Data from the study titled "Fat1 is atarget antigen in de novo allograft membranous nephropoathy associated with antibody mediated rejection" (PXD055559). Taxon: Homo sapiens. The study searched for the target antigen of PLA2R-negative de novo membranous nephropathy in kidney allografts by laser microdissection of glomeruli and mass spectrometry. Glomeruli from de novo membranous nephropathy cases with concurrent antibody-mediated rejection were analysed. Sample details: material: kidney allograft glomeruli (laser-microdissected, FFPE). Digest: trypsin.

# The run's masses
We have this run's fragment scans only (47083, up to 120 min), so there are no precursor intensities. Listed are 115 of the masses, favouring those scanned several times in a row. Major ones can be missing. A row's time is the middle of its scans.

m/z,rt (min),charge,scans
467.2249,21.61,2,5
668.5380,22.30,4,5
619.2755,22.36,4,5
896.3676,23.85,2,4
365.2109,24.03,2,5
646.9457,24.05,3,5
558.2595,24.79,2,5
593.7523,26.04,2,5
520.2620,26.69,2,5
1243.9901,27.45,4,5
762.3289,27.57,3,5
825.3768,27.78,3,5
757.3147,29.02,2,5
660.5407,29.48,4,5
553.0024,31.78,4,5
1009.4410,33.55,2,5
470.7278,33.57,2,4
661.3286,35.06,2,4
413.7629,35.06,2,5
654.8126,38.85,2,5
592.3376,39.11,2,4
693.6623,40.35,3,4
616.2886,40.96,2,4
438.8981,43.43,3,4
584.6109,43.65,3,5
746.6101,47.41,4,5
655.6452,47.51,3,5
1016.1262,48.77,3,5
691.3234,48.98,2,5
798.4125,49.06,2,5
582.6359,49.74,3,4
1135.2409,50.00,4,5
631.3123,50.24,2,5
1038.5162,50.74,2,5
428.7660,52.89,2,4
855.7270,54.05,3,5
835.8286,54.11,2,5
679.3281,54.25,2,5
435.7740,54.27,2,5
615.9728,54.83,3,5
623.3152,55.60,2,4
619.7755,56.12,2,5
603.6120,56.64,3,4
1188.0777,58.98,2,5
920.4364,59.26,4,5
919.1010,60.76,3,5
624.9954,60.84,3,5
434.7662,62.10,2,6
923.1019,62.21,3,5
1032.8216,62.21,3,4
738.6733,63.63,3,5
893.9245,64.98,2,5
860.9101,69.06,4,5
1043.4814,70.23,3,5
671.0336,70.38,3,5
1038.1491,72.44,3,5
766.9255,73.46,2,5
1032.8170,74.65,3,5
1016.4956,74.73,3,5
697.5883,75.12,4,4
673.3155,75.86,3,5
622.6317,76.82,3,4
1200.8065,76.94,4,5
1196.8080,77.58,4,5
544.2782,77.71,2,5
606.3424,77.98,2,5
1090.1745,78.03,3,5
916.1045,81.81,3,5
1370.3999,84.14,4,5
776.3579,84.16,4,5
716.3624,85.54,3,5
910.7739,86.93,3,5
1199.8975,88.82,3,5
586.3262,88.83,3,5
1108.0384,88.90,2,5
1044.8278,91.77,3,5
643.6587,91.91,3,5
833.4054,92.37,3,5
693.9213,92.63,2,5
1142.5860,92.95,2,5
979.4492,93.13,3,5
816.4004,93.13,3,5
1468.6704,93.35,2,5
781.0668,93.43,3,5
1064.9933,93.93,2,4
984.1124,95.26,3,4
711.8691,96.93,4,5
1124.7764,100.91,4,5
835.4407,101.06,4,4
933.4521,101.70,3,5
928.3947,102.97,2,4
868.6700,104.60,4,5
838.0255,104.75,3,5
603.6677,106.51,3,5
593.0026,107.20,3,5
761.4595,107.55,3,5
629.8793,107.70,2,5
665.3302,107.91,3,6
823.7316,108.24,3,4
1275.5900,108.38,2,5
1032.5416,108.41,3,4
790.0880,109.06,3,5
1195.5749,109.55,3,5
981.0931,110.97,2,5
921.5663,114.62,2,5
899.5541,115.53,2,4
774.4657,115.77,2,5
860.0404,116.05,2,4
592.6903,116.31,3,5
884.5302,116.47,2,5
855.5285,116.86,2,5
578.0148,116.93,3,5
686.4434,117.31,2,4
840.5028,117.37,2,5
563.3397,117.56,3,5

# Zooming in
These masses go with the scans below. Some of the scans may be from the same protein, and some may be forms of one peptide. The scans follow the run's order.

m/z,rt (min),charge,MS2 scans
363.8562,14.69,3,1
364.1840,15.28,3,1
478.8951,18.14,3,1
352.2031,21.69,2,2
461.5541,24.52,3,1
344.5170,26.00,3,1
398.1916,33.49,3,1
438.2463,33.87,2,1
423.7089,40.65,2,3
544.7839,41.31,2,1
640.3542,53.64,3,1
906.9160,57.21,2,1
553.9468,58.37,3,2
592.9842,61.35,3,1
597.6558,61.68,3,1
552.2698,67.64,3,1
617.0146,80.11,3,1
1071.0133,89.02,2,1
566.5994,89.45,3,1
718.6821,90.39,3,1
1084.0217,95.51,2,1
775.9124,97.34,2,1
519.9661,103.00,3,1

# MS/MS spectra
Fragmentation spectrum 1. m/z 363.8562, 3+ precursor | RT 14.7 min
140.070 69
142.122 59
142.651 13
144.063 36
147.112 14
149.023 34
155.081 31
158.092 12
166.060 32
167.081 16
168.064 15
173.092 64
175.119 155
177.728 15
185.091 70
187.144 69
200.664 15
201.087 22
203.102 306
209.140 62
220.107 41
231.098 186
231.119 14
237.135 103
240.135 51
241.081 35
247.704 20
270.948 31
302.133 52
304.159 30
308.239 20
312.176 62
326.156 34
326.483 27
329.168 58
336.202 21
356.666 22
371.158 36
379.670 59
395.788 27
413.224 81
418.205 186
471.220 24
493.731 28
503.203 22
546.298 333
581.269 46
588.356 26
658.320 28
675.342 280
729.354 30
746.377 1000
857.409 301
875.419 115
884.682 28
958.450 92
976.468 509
Annotated peaks:
m/z 175.119: y1
m/z 304.159: y2
m/z 418.205: y3
m/z 546.298: y4
m/z 675.342: y5
m/z 746.377: y6
m/z 875.419: y7
m/z 976.468: y8
m/z 158.092: y1-NH3
m/z 658.320: y5-NH3
m/z 329.168: y5-H2O 2+
m/z 729.354: y6-NH3
m/z 857.409: y7-H2O
m/z 958.450: y8-H2O
m/z 187.144: a2
m/z 173.092: int EA-CO
m/z 201.087: int EA
m/z 203.102: int TE-CO
m/z 231.098: int TE
m/z 302.133: int TEA
First choice: ITEAEKNER (0.99)

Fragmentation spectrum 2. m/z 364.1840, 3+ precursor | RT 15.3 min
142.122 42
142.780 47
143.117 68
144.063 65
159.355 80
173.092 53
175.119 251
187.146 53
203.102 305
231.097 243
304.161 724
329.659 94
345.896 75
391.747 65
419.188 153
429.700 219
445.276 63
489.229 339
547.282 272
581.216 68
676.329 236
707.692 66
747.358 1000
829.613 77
Relative to scan 1, the neutral mass is about 0.98 Da heavier. Recurring here: that scan's y1 and y2. Shifted by that mass: that scan's y3 to 419.188, y4 to 547.282, y5 to 676.329, y6 to 747.358.
Annotated peaks:
m/z 175.119: y1
m/z 304.161: y2
m/z 419.188: y3
m/z 547.282: y4
m/z 676.329: y5
m/z 747.358: y6
m/z 489.229: y8 2+
m/z 329.659: y5-H2O 2+
m/z 429.700: y7-H2O 2+
m/z 187.146: a2
m/z 203.102: int TE-CO
m/z 231.097: int TE
First choice: ITEAEKN(+0.98)ER (0.99)

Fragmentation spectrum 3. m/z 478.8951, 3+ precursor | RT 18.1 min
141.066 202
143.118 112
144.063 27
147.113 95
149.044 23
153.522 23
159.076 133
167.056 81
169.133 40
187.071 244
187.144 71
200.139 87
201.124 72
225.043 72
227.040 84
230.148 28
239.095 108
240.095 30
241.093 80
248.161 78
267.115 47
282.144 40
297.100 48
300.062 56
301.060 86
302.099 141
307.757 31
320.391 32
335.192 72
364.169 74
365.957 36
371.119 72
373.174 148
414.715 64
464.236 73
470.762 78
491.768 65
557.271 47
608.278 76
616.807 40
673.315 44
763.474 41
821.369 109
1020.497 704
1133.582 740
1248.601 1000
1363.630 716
Annotated peaks:
m/z 147.113: y1
m/z 248.161: y2
m/z 335.192: y3
m/z 464.236: y4
m/z 821.369: y8
m/z 1020.497: y10
m/z 1133.582: y11
m/z 1248.601: y12
m/z 1363.630: y13
m/z 187.071: b2
m/z 302.099: b3
m/z 230.148: y2-H2O
m/z 673.315: y13-H2O 2+
m/z 159.076: a2
m/z 200.139: int GK(+14.02)
First choice: ADDLGK(+14.02)GGNEESTK (0.85)

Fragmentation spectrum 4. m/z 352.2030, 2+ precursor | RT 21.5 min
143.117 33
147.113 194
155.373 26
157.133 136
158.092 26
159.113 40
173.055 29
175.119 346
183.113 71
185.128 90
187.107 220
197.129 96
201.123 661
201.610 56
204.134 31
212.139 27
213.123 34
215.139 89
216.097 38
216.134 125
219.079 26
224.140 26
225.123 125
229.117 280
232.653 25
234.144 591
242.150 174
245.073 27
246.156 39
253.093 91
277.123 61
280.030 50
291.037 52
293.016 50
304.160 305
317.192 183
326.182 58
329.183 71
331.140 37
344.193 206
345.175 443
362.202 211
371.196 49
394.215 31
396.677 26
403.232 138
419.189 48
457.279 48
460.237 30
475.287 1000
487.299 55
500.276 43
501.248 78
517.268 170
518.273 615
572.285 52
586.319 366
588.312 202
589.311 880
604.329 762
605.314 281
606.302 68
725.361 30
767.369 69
Annotated peaks:
m/z 147.113: y1
m/z 204.134: y2
m/z 475.287: y5
m/z 604.329: y6
m/z 229.117: b2
m/z 500.276: b5
m/z 187.107: y2-NH3
m/z 457.279: y5-H2O
m/z 586.319: y6-H2O
m/z 201.123: a2
m/z 329.183: int GITG
First choice: VEGITGK (0.65) or VEIGTGK (0.05)

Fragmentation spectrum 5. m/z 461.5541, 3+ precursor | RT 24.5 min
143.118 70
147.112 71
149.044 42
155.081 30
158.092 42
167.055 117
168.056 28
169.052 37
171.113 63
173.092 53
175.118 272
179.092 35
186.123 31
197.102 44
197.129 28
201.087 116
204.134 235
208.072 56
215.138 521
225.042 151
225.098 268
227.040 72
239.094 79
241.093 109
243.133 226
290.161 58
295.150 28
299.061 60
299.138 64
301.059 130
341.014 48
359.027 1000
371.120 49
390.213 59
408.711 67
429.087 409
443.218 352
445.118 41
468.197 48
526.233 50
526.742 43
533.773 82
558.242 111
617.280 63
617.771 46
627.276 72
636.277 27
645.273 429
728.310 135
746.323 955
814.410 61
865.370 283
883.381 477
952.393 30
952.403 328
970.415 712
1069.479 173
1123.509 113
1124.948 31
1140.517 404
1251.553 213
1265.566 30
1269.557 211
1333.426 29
Annotated peaks:
m/z 175.118: y1
m/z 443.218: y3
m/z 558.242: y4
m/z 645.273: y5
m/z 746.323: y6
m/z 883.381: y7
m/z 970.415: y8
m/z 1069.479: y9
m/z 1140.517: y10
m/z 1269.557: y11
m/z 243.133: b2
m/z 158.092: y1-NH3
m/z 295.150: y2-NH3
m/z 728.310: y6-H2O
m/z 865.370: y7-H2O
m/z 952.403: y8-H2O
m/z 526.233: y9-H2O 2+
m/z 1251.553: y11-H2O
m/z 215.138: a2
m/z 143.118: int AV-CO
m/z 171.113: int AV
m/z 173.092: int EA-CO
m/z 197.102: int SH-CO
m/z 201.087: int EA
m/z 225.098: int SH
First choice: LEAVSHTSDMHR (0.99)

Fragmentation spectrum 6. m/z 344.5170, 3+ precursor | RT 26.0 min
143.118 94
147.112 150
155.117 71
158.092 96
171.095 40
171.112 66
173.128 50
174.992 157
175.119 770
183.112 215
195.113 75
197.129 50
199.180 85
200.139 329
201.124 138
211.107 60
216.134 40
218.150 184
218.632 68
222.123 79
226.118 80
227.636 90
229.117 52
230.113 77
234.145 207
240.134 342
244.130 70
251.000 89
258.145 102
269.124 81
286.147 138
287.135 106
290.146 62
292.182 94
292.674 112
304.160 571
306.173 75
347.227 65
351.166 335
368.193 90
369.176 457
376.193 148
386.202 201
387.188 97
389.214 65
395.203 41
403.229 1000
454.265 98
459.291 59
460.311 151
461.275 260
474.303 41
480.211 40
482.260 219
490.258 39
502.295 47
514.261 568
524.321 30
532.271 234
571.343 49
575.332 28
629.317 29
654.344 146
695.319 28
Annotated peaks:
m/z 175.119: y1
m/z 304.160: y2
m/z 403.229: y3
m/z 532.271: y4
m/z 258.145: b2
m/z 387.188: b3
m/z 629.317: b5
m/z 158.092: y1-NH3
m/z 286.147: y2-H2O
m/z 287.135: y2-NH3
m/z 386.202: y3-NH3
m/z 514.261: y4-H2O
m/z 240.134: b2-H2O
m/z 369.176: b3-H2O
m/z 482.260: b4-H2O
m/z 201.124: int EV-CO
m/z 211.107: int EV-H2O
m/z 229.117: int EV
First choice: EKEIEVER (0.99)

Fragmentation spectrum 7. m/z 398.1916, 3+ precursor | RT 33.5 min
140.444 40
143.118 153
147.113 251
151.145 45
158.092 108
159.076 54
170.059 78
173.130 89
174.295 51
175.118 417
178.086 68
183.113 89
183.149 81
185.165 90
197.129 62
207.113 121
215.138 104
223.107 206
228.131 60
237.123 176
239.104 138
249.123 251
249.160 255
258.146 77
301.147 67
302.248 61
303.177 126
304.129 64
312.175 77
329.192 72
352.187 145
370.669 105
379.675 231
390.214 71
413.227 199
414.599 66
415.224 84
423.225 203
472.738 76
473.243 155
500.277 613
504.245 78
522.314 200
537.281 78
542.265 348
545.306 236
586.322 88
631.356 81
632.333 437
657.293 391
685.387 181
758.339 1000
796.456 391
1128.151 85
Annotated peaks:
m/z 175.118: y1
m/z 312.175: y2
m/z 413.227: y3
m/z 207.113: y3 2+
m/z 542.265: y4
m/z 657.293: y5
m/z 758.339: y6
m/z 379.675: y6 2+
m/z 159.076: b2
m/z 158.092: y1-NH3
m/z 370.669: y6-H2O 2+
m/z 304.129: b3-H2O
First choice: GTYLTDETHR (0.99)

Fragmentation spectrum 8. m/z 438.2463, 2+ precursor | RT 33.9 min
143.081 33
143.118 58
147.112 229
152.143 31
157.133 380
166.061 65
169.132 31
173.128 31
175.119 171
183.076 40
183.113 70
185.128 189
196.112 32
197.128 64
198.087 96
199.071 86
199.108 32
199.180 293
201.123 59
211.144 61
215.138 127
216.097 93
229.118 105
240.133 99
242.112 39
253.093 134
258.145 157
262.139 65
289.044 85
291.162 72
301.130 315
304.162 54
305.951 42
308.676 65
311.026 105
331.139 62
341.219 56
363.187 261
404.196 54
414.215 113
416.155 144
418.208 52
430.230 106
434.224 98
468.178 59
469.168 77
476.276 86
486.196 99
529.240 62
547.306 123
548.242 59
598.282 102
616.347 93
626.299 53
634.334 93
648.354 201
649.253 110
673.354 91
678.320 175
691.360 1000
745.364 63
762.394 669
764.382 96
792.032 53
Annotated peaks:
m/z 147.112: y1
m/z 262.139: y2
m/z 363.187: y3
m/z 476.276: y4
m/z 547.306: y5
m/z 634.334: y6
m/z 691.360: y7
m/z 762.394: y8
m/z 185.128: b2
m/z 673.354: y7-H2O
m/z 745.364: y8-NH3
m/z 157.133: a2
m/z 197.128: int LT-H2O
m/z 198.087: int AGS-H2O
m/z 215.138: int LT
m/z 216.097: int AGS
First choice: LAGSALTDK (0.99)

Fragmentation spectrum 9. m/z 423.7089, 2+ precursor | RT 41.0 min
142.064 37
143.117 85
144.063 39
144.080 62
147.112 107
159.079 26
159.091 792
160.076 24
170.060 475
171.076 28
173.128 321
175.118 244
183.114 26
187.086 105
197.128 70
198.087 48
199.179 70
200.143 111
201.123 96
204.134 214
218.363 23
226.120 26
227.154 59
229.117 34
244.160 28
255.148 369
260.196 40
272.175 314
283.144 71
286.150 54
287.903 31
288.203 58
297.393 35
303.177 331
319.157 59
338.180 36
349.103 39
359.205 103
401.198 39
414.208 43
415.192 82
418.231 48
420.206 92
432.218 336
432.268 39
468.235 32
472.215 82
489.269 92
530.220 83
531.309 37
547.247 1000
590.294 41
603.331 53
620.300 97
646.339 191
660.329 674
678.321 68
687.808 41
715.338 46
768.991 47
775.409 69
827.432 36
Annotated peaks:
m/z 175.118: y1
m/z 432.218: y4
m/z 660.329: y6
m/z 415.192: b3
m/z 414.208: y4-H2O
m/z 159.091: imm. W
First choice: WVEADAR (0.80)

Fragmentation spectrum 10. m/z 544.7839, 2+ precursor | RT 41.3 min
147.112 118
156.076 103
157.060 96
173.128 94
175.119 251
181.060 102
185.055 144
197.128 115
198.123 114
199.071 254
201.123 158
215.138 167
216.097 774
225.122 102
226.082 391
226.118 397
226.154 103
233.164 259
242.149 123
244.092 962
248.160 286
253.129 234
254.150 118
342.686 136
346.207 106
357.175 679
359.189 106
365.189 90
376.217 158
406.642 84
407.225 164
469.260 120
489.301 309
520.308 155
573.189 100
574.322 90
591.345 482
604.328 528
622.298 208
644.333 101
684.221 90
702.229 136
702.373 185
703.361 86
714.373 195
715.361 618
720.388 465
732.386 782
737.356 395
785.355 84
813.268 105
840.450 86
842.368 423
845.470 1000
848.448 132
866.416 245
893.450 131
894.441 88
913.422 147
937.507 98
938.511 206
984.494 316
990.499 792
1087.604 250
Annotated peaks:
m/z 147.112: y1
m/z 248.160: y2
m/z 376.217: y3
m/z 489.301: y4
m/z 604.328: y5
m/z 732.386: y6
m/z 845.470: y7
m/z 244.092: b2
m/z 357.175: b3
m/z 359.189: y3-NH3
m/z 714.373: y6-H2O
m/z 715.361: y6-NH3
m/z 226.082: b2-H2O
m/z 216.097: a2
m/z 242.149: int IQ
First choice: NEIQDLQTK (0.99)

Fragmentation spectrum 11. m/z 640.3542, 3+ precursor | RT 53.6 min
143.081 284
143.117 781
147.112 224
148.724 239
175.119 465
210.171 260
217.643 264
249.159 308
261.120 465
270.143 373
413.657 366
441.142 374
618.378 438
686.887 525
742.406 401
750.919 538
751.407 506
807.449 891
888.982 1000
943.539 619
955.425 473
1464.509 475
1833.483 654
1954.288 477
Annotated peaks:
m/z 147.112: y1
m/z 618.378: y5
m/z 943.539: y8
m/z 686.887: y12 2+
m/z 750.919: y13 2+
m/z 807.449: y14 2+
m/z 888.982: y15 2+
m/z 143.081: b2
m/z 742.406: y13-NH3 2+
First choice: AAYLQETGK(+14.02)PLDETLKK (0.30) or AAYLQE(+14.02)TGKPLDETLKK (0.05)

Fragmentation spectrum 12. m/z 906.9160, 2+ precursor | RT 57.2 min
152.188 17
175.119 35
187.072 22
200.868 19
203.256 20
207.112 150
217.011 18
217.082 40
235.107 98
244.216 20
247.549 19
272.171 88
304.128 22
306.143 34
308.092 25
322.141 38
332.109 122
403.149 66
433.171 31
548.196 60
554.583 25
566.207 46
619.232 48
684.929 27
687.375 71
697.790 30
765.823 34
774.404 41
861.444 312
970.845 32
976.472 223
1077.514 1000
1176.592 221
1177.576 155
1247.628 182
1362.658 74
Annotated peaks:
m/z 175.119: y1
m/z 272.171: y2
m/z 687.375: y7
m/z 774.404: y8
m/z 861.444: y9
m/z 976.472: y10
m/z 1077.514: y11
m/z 1176.592: y12
m/z 1247.628: y13
m/z 1362.658: y14
m/z 235.107: b2
m/z 322.141: b3
m/z 566.207: b5
m/z 304.128: b3-H2O
m/z 433.171: b4-H2O
m/z 548.196: b5-H2O
m/z 619.232: b6-H2O
m/z 207.112: a2
m/z 187.072: int DA
m/z 217.082: int SE
m/z 332.109: int SED
m/z 403.149: int SEDA
First choice: SFSEDAVTDSSGSGTLPR (0.99)

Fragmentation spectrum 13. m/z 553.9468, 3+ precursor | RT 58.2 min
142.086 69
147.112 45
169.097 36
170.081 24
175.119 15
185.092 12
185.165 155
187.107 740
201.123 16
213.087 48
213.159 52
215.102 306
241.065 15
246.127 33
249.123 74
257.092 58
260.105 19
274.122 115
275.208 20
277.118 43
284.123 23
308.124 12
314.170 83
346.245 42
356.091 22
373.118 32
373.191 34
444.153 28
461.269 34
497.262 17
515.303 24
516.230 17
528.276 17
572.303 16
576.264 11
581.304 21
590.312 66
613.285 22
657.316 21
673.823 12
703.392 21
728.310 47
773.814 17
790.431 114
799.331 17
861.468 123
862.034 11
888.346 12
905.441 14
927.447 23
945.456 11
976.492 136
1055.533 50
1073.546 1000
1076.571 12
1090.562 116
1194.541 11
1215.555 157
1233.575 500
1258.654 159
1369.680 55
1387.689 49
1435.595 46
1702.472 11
Annotated peaks:
m/z 147.112: y1
m/z 275.208: y2
m/z 346.245: y3
m/z 461.269: y4
m/z 590.312: y5
m/z 703.392: y6
m/z 790.431: y7
m/z 861.468: y8
m/z 976.492: y9
m/z 1073.546: y10
m/z 1233.575: y11
m/z 215.102: b2
m/z 314.170: b3
m/z 572.303: y5-H2O
m/z 1055.533: y10-H2O
m/z 528.276: y10-H2O 2+
m/z 1215.555: y11-H2O
m/z 187.107: a2
m/z 185.092: int PD-CO
m/z 185.165: int VI-CO
m/z 201.123: int SL
m/z 213.087: int PD
m/z 213.159: int VI
m/z 246.127: int IC(+57.02)-CO
m/z 274.122: int IC(+57.02)
m/z 284.123: int PDA
m/z 373.118: int C(+57.02)PD
m/z 373.191: int VIC(+57.02)
m/z 444.153: int C(+57.02)PDA
m/z 613.285: int PDASLE
First choice: DVVIC(+57.02)PDASLEDAKK (0.99)

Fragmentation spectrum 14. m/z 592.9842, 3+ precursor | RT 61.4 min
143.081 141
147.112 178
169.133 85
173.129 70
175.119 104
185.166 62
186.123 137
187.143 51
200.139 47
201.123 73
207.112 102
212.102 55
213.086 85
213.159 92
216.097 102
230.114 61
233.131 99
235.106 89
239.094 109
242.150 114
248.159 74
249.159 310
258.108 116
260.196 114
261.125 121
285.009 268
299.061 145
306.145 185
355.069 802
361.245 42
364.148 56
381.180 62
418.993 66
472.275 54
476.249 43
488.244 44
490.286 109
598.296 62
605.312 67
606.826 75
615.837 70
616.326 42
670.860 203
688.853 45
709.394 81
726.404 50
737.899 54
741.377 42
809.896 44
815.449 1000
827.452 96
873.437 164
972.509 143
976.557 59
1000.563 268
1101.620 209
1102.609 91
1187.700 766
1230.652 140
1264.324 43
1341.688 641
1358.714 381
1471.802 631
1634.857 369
Annotated peaks:
m/z 147.112: y1
m/z 260.196: y2
m/z 361.245: y3
m/z 490.286: y4
m/z 605.312: y5
m/z 815.449: y7
m/z 472.275: y8 2+
m/z 1000.563: y9
m/z 1101.620: y10
m/z 1230.652: y11
m/z 615.837: y11 2+
m/z 1358.714: y12
m/z 1471.802: y13
m/z 1634.857: y14
m/z 143.081: b2
m/z 306.145: b3
m/z 606.826: y11-H2O 2+
m/z 1341.688: y12-NH3
m/z 670.860: y12-H2O 2+
m/z 186.123: int GK
m/z 207.112: int AY-CO
m/z 230.114: int QE-CO
m/z 235.106: int AY
m/z 242.150: int LQ
m/z 258.108: int QE
m/z 476.249: int AYLQ
First choice: AAYLQETGKPLDETLK (0.99)

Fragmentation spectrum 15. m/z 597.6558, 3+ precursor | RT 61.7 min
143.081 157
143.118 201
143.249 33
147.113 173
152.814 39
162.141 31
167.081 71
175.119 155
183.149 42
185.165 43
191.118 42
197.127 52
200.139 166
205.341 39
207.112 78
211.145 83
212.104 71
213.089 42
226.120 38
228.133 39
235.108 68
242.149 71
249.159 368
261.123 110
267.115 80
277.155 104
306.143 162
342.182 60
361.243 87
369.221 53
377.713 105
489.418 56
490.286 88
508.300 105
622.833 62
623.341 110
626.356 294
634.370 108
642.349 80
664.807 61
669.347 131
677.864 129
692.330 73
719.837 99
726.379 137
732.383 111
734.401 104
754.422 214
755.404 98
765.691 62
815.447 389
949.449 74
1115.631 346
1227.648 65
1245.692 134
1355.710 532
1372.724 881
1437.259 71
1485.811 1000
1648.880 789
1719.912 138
Against scan 14, the neutral mass is about 14.01 Da heavier. Shared peaks include that scan's b2, b3, y1, y3, y4 and y7. Moved by the same mass, divided by the ion's charge: that scan's y10 to 1115.631, y11 2+ to 622.833, y12 to 1372.724, y13 to 1485.811, y14 to 1648.880.
Annotated peaks:
m/z 147.113: y1
m/z 361.243: y3
m/z 490.286: y4
m/z 815.447: y7
m/z 1115.631: y10
m/z 622.833: y11 2+
m/z 1372.724: y12
m/z 1485.811: y13
m/z 1648.880: y14
m/z 1719.912: y15
m/z 143.081: b2
m/z 306.143: b3
m/z 1227.648: y11-NH3
m/z 1355.710: y12-NH3
m/z 677.864: y12-H2O 2+
m/z 734.401: y13-H2O 2+
m/z 183.149: int PL-CO
m/z 200.139: int GK(+14.02)
m/z 207.112: int AY-CO
m/z 211.145: int PL
m/z 235.108: int AY
m/z 242.149: int LQ
m/z 249.159: int YL-CO
m/z 277.155: int YL
m/z 669.347: int PLDETL
First choice: AAYLQETGK(+14.02)PLDETLK (0.85)

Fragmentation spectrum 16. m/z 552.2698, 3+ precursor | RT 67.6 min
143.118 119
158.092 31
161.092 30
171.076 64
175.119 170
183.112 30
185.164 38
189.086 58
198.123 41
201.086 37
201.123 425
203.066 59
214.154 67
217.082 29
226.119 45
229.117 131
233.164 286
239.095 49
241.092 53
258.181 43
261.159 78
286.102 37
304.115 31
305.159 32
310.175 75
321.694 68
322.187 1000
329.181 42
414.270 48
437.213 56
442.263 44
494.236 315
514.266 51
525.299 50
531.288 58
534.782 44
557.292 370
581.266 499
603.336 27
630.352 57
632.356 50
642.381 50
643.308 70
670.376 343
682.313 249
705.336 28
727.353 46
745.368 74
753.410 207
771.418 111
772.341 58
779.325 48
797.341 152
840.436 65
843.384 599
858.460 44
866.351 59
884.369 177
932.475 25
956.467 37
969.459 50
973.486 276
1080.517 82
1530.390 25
Annotated peaks:
m/z 175.119: y1
m/z 322.187: y2
m/z 437.213: y3
m/z 494.236: y4
m/z 581.266: y5
m/z 682.313: y6
m/z 797.341: y7
m/z 884.369: y8
m/z 229.117: b2
m/z 442.263: b4
m/z 557.292: b5
m/z 670.376: b6
m/z 771.418: b7
m/z 858.460: b8
m/z 973.486: b9
m/z 158.092: y1-NH3
m/z 305.159: y2-NH3
m/z 779.325: y7-H2O
m/z 705.336: y13-NH3 2+
m/z 753.410: b7-H2O
m/z 201.123: a2
m/z 414.270: a4
m/z 642.381: a6
m/z 161.092: int TS-CO
m/z 171.076: int TS-H2O
m/z 189.086: int TS
m/z 203.066: int SD
m/z 214.154: int AK(+14.02)
m/z 217.082: int DT
m/z 286.102: int TSD-H2O
m/z 304.115: int TSD
m/z 329.181: int AK(+14.02)D
First choice: DLAK(+14.02)DITSDTSGDFR (0.85)

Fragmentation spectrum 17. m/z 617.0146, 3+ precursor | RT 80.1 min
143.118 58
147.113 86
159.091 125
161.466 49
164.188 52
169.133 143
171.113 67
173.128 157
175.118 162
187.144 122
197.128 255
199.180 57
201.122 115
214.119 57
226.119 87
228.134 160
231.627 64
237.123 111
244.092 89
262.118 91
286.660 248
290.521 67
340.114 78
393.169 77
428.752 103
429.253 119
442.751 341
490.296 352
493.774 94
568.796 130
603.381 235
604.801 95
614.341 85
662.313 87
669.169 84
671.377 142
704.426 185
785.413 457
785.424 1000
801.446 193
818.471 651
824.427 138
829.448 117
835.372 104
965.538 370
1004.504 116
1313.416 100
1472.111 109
Annotated peaks:
m/z 175.118: y1
m/z 490.296: y4
m/z 603.381: y5
m/z 704.426: y6
m/z 818.471: y7
m/z 965.538: y8
m/z 286.660: b5 2+
m/z 671.377: b6
m/z 785.424: b7
m/z 442.751: b8 2+
m/z 801.446: y7-NH3
m/z 829.448: b15-NH3 2+
m/z 214.119: int VN
m/z 262.118: int FN
First choice: RK(+14.02)GTDVNVFNTILTTR (0.70) or RKGTD(+14.02)VNVFNTILTTR (0.10) or R(+14.02)KGTDVNVFNTILTTR (0.05)

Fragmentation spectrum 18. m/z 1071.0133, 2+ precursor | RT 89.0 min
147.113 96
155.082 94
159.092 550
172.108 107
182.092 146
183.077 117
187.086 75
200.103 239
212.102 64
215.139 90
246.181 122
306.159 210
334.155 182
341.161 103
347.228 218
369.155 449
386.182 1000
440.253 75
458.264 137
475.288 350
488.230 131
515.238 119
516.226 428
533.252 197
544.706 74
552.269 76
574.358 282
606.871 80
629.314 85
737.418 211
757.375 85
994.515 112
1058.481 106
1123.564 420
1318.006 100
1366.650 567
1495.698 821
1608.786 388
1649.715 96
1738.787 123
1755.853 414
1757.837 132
Annotated peaks:
m/z 147.113: y1
m/z 246.181: y2
m/z 347.228: y3
m/z 475.288: y4
m/z 574.358: y5
m/z 737.418: y6
m/z 994.515: y8
m/z 1123.564: y9
m/z 1366.650: y11
m/z 1495.698: y12
m/z 1608.786: y13
m/z 1755.853: y14
m/z 200.103: b2
m/z 386.182: b3
m/z 533.252: b4
m/z 458.264: y4-NH3
m/z 182.092: b2-H2O
m/z 183.077: b2-NH3
m/z 369.155: b3-NH3
m/z 515.238: b4-H2O
m/z 516.226: b4-NH3
m/z 629.314: b5-NH3
m/z 757.375: b6-H2O
m/z 1649.715: b13-NH3
m/z 172.108: a2
m/z 306.159: int WF-CO
m/z 334.155: int WF
m/z 159.092: imm. W
First choice: QAWFIENEEQEYVQTVK (0.99)

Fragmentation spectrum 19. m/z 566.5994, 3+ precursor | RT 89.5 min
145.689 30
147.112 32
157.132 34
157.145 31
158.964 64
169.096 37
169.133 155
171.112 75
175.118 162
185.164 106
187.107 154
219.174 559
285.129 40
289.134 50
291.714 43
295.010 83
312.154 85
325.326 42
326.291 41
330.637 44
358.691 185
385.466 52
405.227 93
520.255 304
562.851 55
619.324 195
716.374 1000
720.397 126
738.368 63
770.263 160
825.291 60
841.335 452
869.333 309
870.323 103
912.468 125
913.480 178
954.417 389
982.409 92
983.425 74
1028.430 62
Annotated peaks:
m/z 175.118: y1
m/z 405.227: y3
m/z 520.255: y4
m/z 619.324: y5
m/z 716.374: y6
m/z 358.691: y6 2+
m/z 770.263: b7
m/z 869.333: b8
m/z 982.409: b9
m/z 289.134: y2-NH3
m/z 841.335: a8
m/z 954.417: a9
m/z 312.154: int PVD
First choice: GAEEMETVIPVDVMR + a sodium ion in place of a proton (+21.982 Da) (site open) (0.90)

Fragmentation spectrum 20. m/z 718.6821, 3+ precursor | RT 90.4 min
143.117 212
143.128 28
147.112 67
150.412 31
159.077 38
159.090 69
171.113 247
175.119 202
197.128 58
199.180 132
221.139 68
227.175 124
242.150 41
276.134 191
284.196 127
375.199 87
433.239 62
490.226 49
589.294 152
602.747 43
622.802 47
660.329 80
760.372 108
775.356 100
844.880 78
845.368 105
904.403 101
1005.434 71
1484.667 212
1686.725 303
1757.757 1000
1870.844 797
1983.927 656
Annotated peaks:
m/z 175.119: y1
m/z 1484.667: y12
m/z 1686.725: y14
m/z 1757.757: y15
m/z 1870.844: y16
m/z 1983.927: y17
m/z 171.113: b2
m/z 284.196: b3
m/z 143.117: a2
m/z 159.077: int AS
m/z 199.180: int LL-CO
m/z 227.175: int LL
First choice: AVLLASDAQEC(+57.02)TLEEVVER plus a sodium ion in place of a proton (+21.982 Da), site not determined (0.40)

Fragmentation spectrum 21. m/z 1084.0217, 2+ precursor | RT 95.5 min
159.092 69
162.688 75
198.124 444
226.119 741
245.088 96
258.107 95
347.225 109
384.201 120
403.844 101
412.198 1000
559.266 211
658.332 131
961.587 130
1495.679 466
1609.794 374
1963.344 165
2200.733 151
Annotated peaks:
m/z 347.225: y3
m/z 1495.679: y12
m/z 226.119: b2
m/z 412.198: b3
m/z 559.266: b4
m/z 198.124: a2
m/z 384.201: a3
m/z 258.107: int EQ
m/z 159.092: imm. W
First choice: (+26.02)-QAWFIENEEQEYVQTVK (0.40)

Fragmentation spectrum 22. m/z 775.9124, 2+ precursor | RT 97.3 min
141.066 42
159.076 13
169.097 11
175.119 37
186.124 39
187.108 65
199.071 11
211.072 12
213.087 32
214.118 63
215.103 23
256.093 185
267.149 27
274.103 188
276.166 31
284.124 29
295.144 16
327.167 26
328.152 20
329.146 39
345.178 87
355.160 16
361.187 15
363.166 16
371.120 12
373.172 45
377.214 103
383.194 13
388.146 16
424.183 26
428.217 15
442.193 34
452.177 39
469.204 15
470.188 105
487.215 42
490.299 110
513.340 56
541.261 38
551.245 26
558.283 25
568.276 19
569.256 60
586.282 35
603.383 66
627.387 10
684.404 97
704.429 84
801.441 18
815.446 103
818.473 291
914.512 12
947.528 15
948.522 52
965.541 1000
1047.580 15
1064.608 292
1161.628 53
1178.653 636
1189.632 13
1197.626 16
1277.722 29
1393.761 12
Annotated peaks:
m/z 175.119: y1
m/z 276.166: y2
m/z 377.214: y3
m/z 490.299: y4
m/z 603.383: y5
m/z 704.429: y6
m/z 818.473: y7
m/z 965.541: y8
m/z 1064.608: y9
m/z 1178.653: y10
m/z 1277.722: y11
m/z 159.076: b2
m/z 274.103: b3
m/z 373.172: b4
m/z 487.215: b5
m/z 586.282: b6
m/z 801.441: y7-NH3
m/z 947.528: y8-H2O
m/z 948.522: y8-NH3
m/z 1047.580: y9-NH3
m/z 1161.628: y10-NH3
m/z 141.066: b2-H2O
m/z 256.093: b3-H2O
m/z 355.160: b4-H2O
m/z 469.204: b5-H2O
m/z 470.188: b5-NH3
m/z 568.276: b6-H2O
m/z 569.256: b6-NH3
m/z 345.178: a4
m/z 186.124: int VN-CO
m/z 187.108: int DV-CO
m/z 214.118: int VN
m/z 215.103: int DV
m/z 329.146: int DVN
m/z 361.187: int NVF
m/z 363.166: int FNT
m/z 428.217: int DVNV
First choice: GTDVNVFNTILTTR (0.99)

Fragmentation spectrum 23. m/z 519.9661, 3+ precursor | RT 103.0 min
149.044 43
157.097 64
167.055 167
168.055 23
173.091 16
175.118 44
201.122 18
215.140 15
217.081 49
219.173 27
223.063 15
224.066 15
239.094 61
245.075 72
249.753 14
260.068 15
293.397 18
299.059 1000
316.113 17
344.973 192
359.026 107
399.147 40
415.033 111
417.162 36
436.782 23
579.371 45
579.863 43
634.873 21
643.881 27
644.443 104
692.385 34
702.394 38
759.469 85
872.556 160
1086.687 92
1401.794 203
Annotated peaks:
m/z 175.118: y1
m/z 644.443: y5
m/z 759.469: y6
m/z 872.556: y7
m/z 436.782: y7 2+
m/z 1086.687: y9
m/z 579.371: y10 2+
m/z 643.881: y11 2+
m/z 1401.794: y12
m/z 157.097: b2
m/z 692.385: b13 2+
m/z 316.113: int DEA
m/z 417.162: int DEAT
First choice: GVDEATIIDILTK(+14.02)R (0.85)

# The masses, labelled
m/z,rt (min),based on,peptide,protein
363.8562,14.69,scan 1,ITEAEKNER,EZR
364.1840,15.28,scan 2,ITEAEKN(+0.98)ER,EZR
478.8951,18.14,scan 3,ADDLGK(+14.02)GGNEESTK,SOD1
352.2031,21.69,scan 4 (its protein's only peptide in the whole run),VEGITGK (uncertain),"KIF22, if the peptide is right (rests on one peptide)"
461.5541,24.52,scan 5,LEAVSHTSDMHR,CAP1
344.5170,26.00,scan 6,EKEIEVER,GBP1
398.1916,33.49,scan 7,GTYLTDETHR,CD46
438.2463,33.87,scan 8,LAGSALTDK,ARHGEF12
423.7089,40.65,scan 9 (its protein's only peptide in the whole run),WVEADAR (uncertain),"WHAMM, if the peptide is right (rests on one peptide)"
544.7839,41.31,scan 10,NEIQDLQTK,GBP1
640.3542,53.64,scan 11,AAYLQETGK(+14.02)PLDETLKK (only a guess),"ANXA1, if the peptide is right"
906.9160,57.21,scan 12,SFSEDAVTDSSGSGTLPR,INF2
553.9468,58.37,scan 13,DVVIC(+57.02)PDASLEDAKK,PARK7
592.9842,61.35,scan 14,AAYLQETGKPLDETLK,ANXA1
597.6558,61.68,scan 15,AAYLQETGK(+14.02)PLDETLK,ANXA1
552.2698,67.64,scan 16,DLAK(+14.02)DITSDTSGDFR,ANXA1
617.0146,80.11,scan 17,RK(+14.02)GTDVNVFNTILTTR (site uncertain),ANXA1
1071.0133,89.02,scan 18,QAWFIENEEQEYVQTVK,ANXA1
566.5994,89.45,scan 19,"GAEEMETVIPVDVMR and a sodium ion in place of a proton (+21.982 Da), position not fixed by the fragments",PARK7
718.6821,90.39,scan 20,AVLLASDAQEC(+57.02)TLEEVVER + a sodium ion in place of a proton (+21.982 Da) (site open) (only a guess),"INF2, if the peptide is right"
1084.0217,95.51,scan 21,(+26.02)-QAWFIENEEQEYVQTVK (only a guess),"ANXA1, if the peptide is right"
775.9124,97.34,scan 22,GTDVNVFNTILTTR,ANXA1
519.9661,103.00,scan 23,GVDEATIIDILTK(+14.02)R,ANXA1

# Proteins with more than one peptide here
- Scans 6 and 10: 2 peptides of Guanylate-binding protein 1 (GBP1, P32455). These scans cover residues 486-493 and 574-582 of its 592 residues.
- Scans 13 and 19: 2 peptides of Parkinson disease protein 7 (PARK7, Q99497). These scans cover residues 13-27 and 49-63 of its 189 residues.
- Scans 14, 15, 16, 17, 18, 22 and 23: 6 peptides of Annexin A1 (ANXA1, P04083). These scans cover residues 10-26, 59-72, 82-97, 163-177 and 213-228 of its 346 residues. Scans 11 and 21 may belong here too.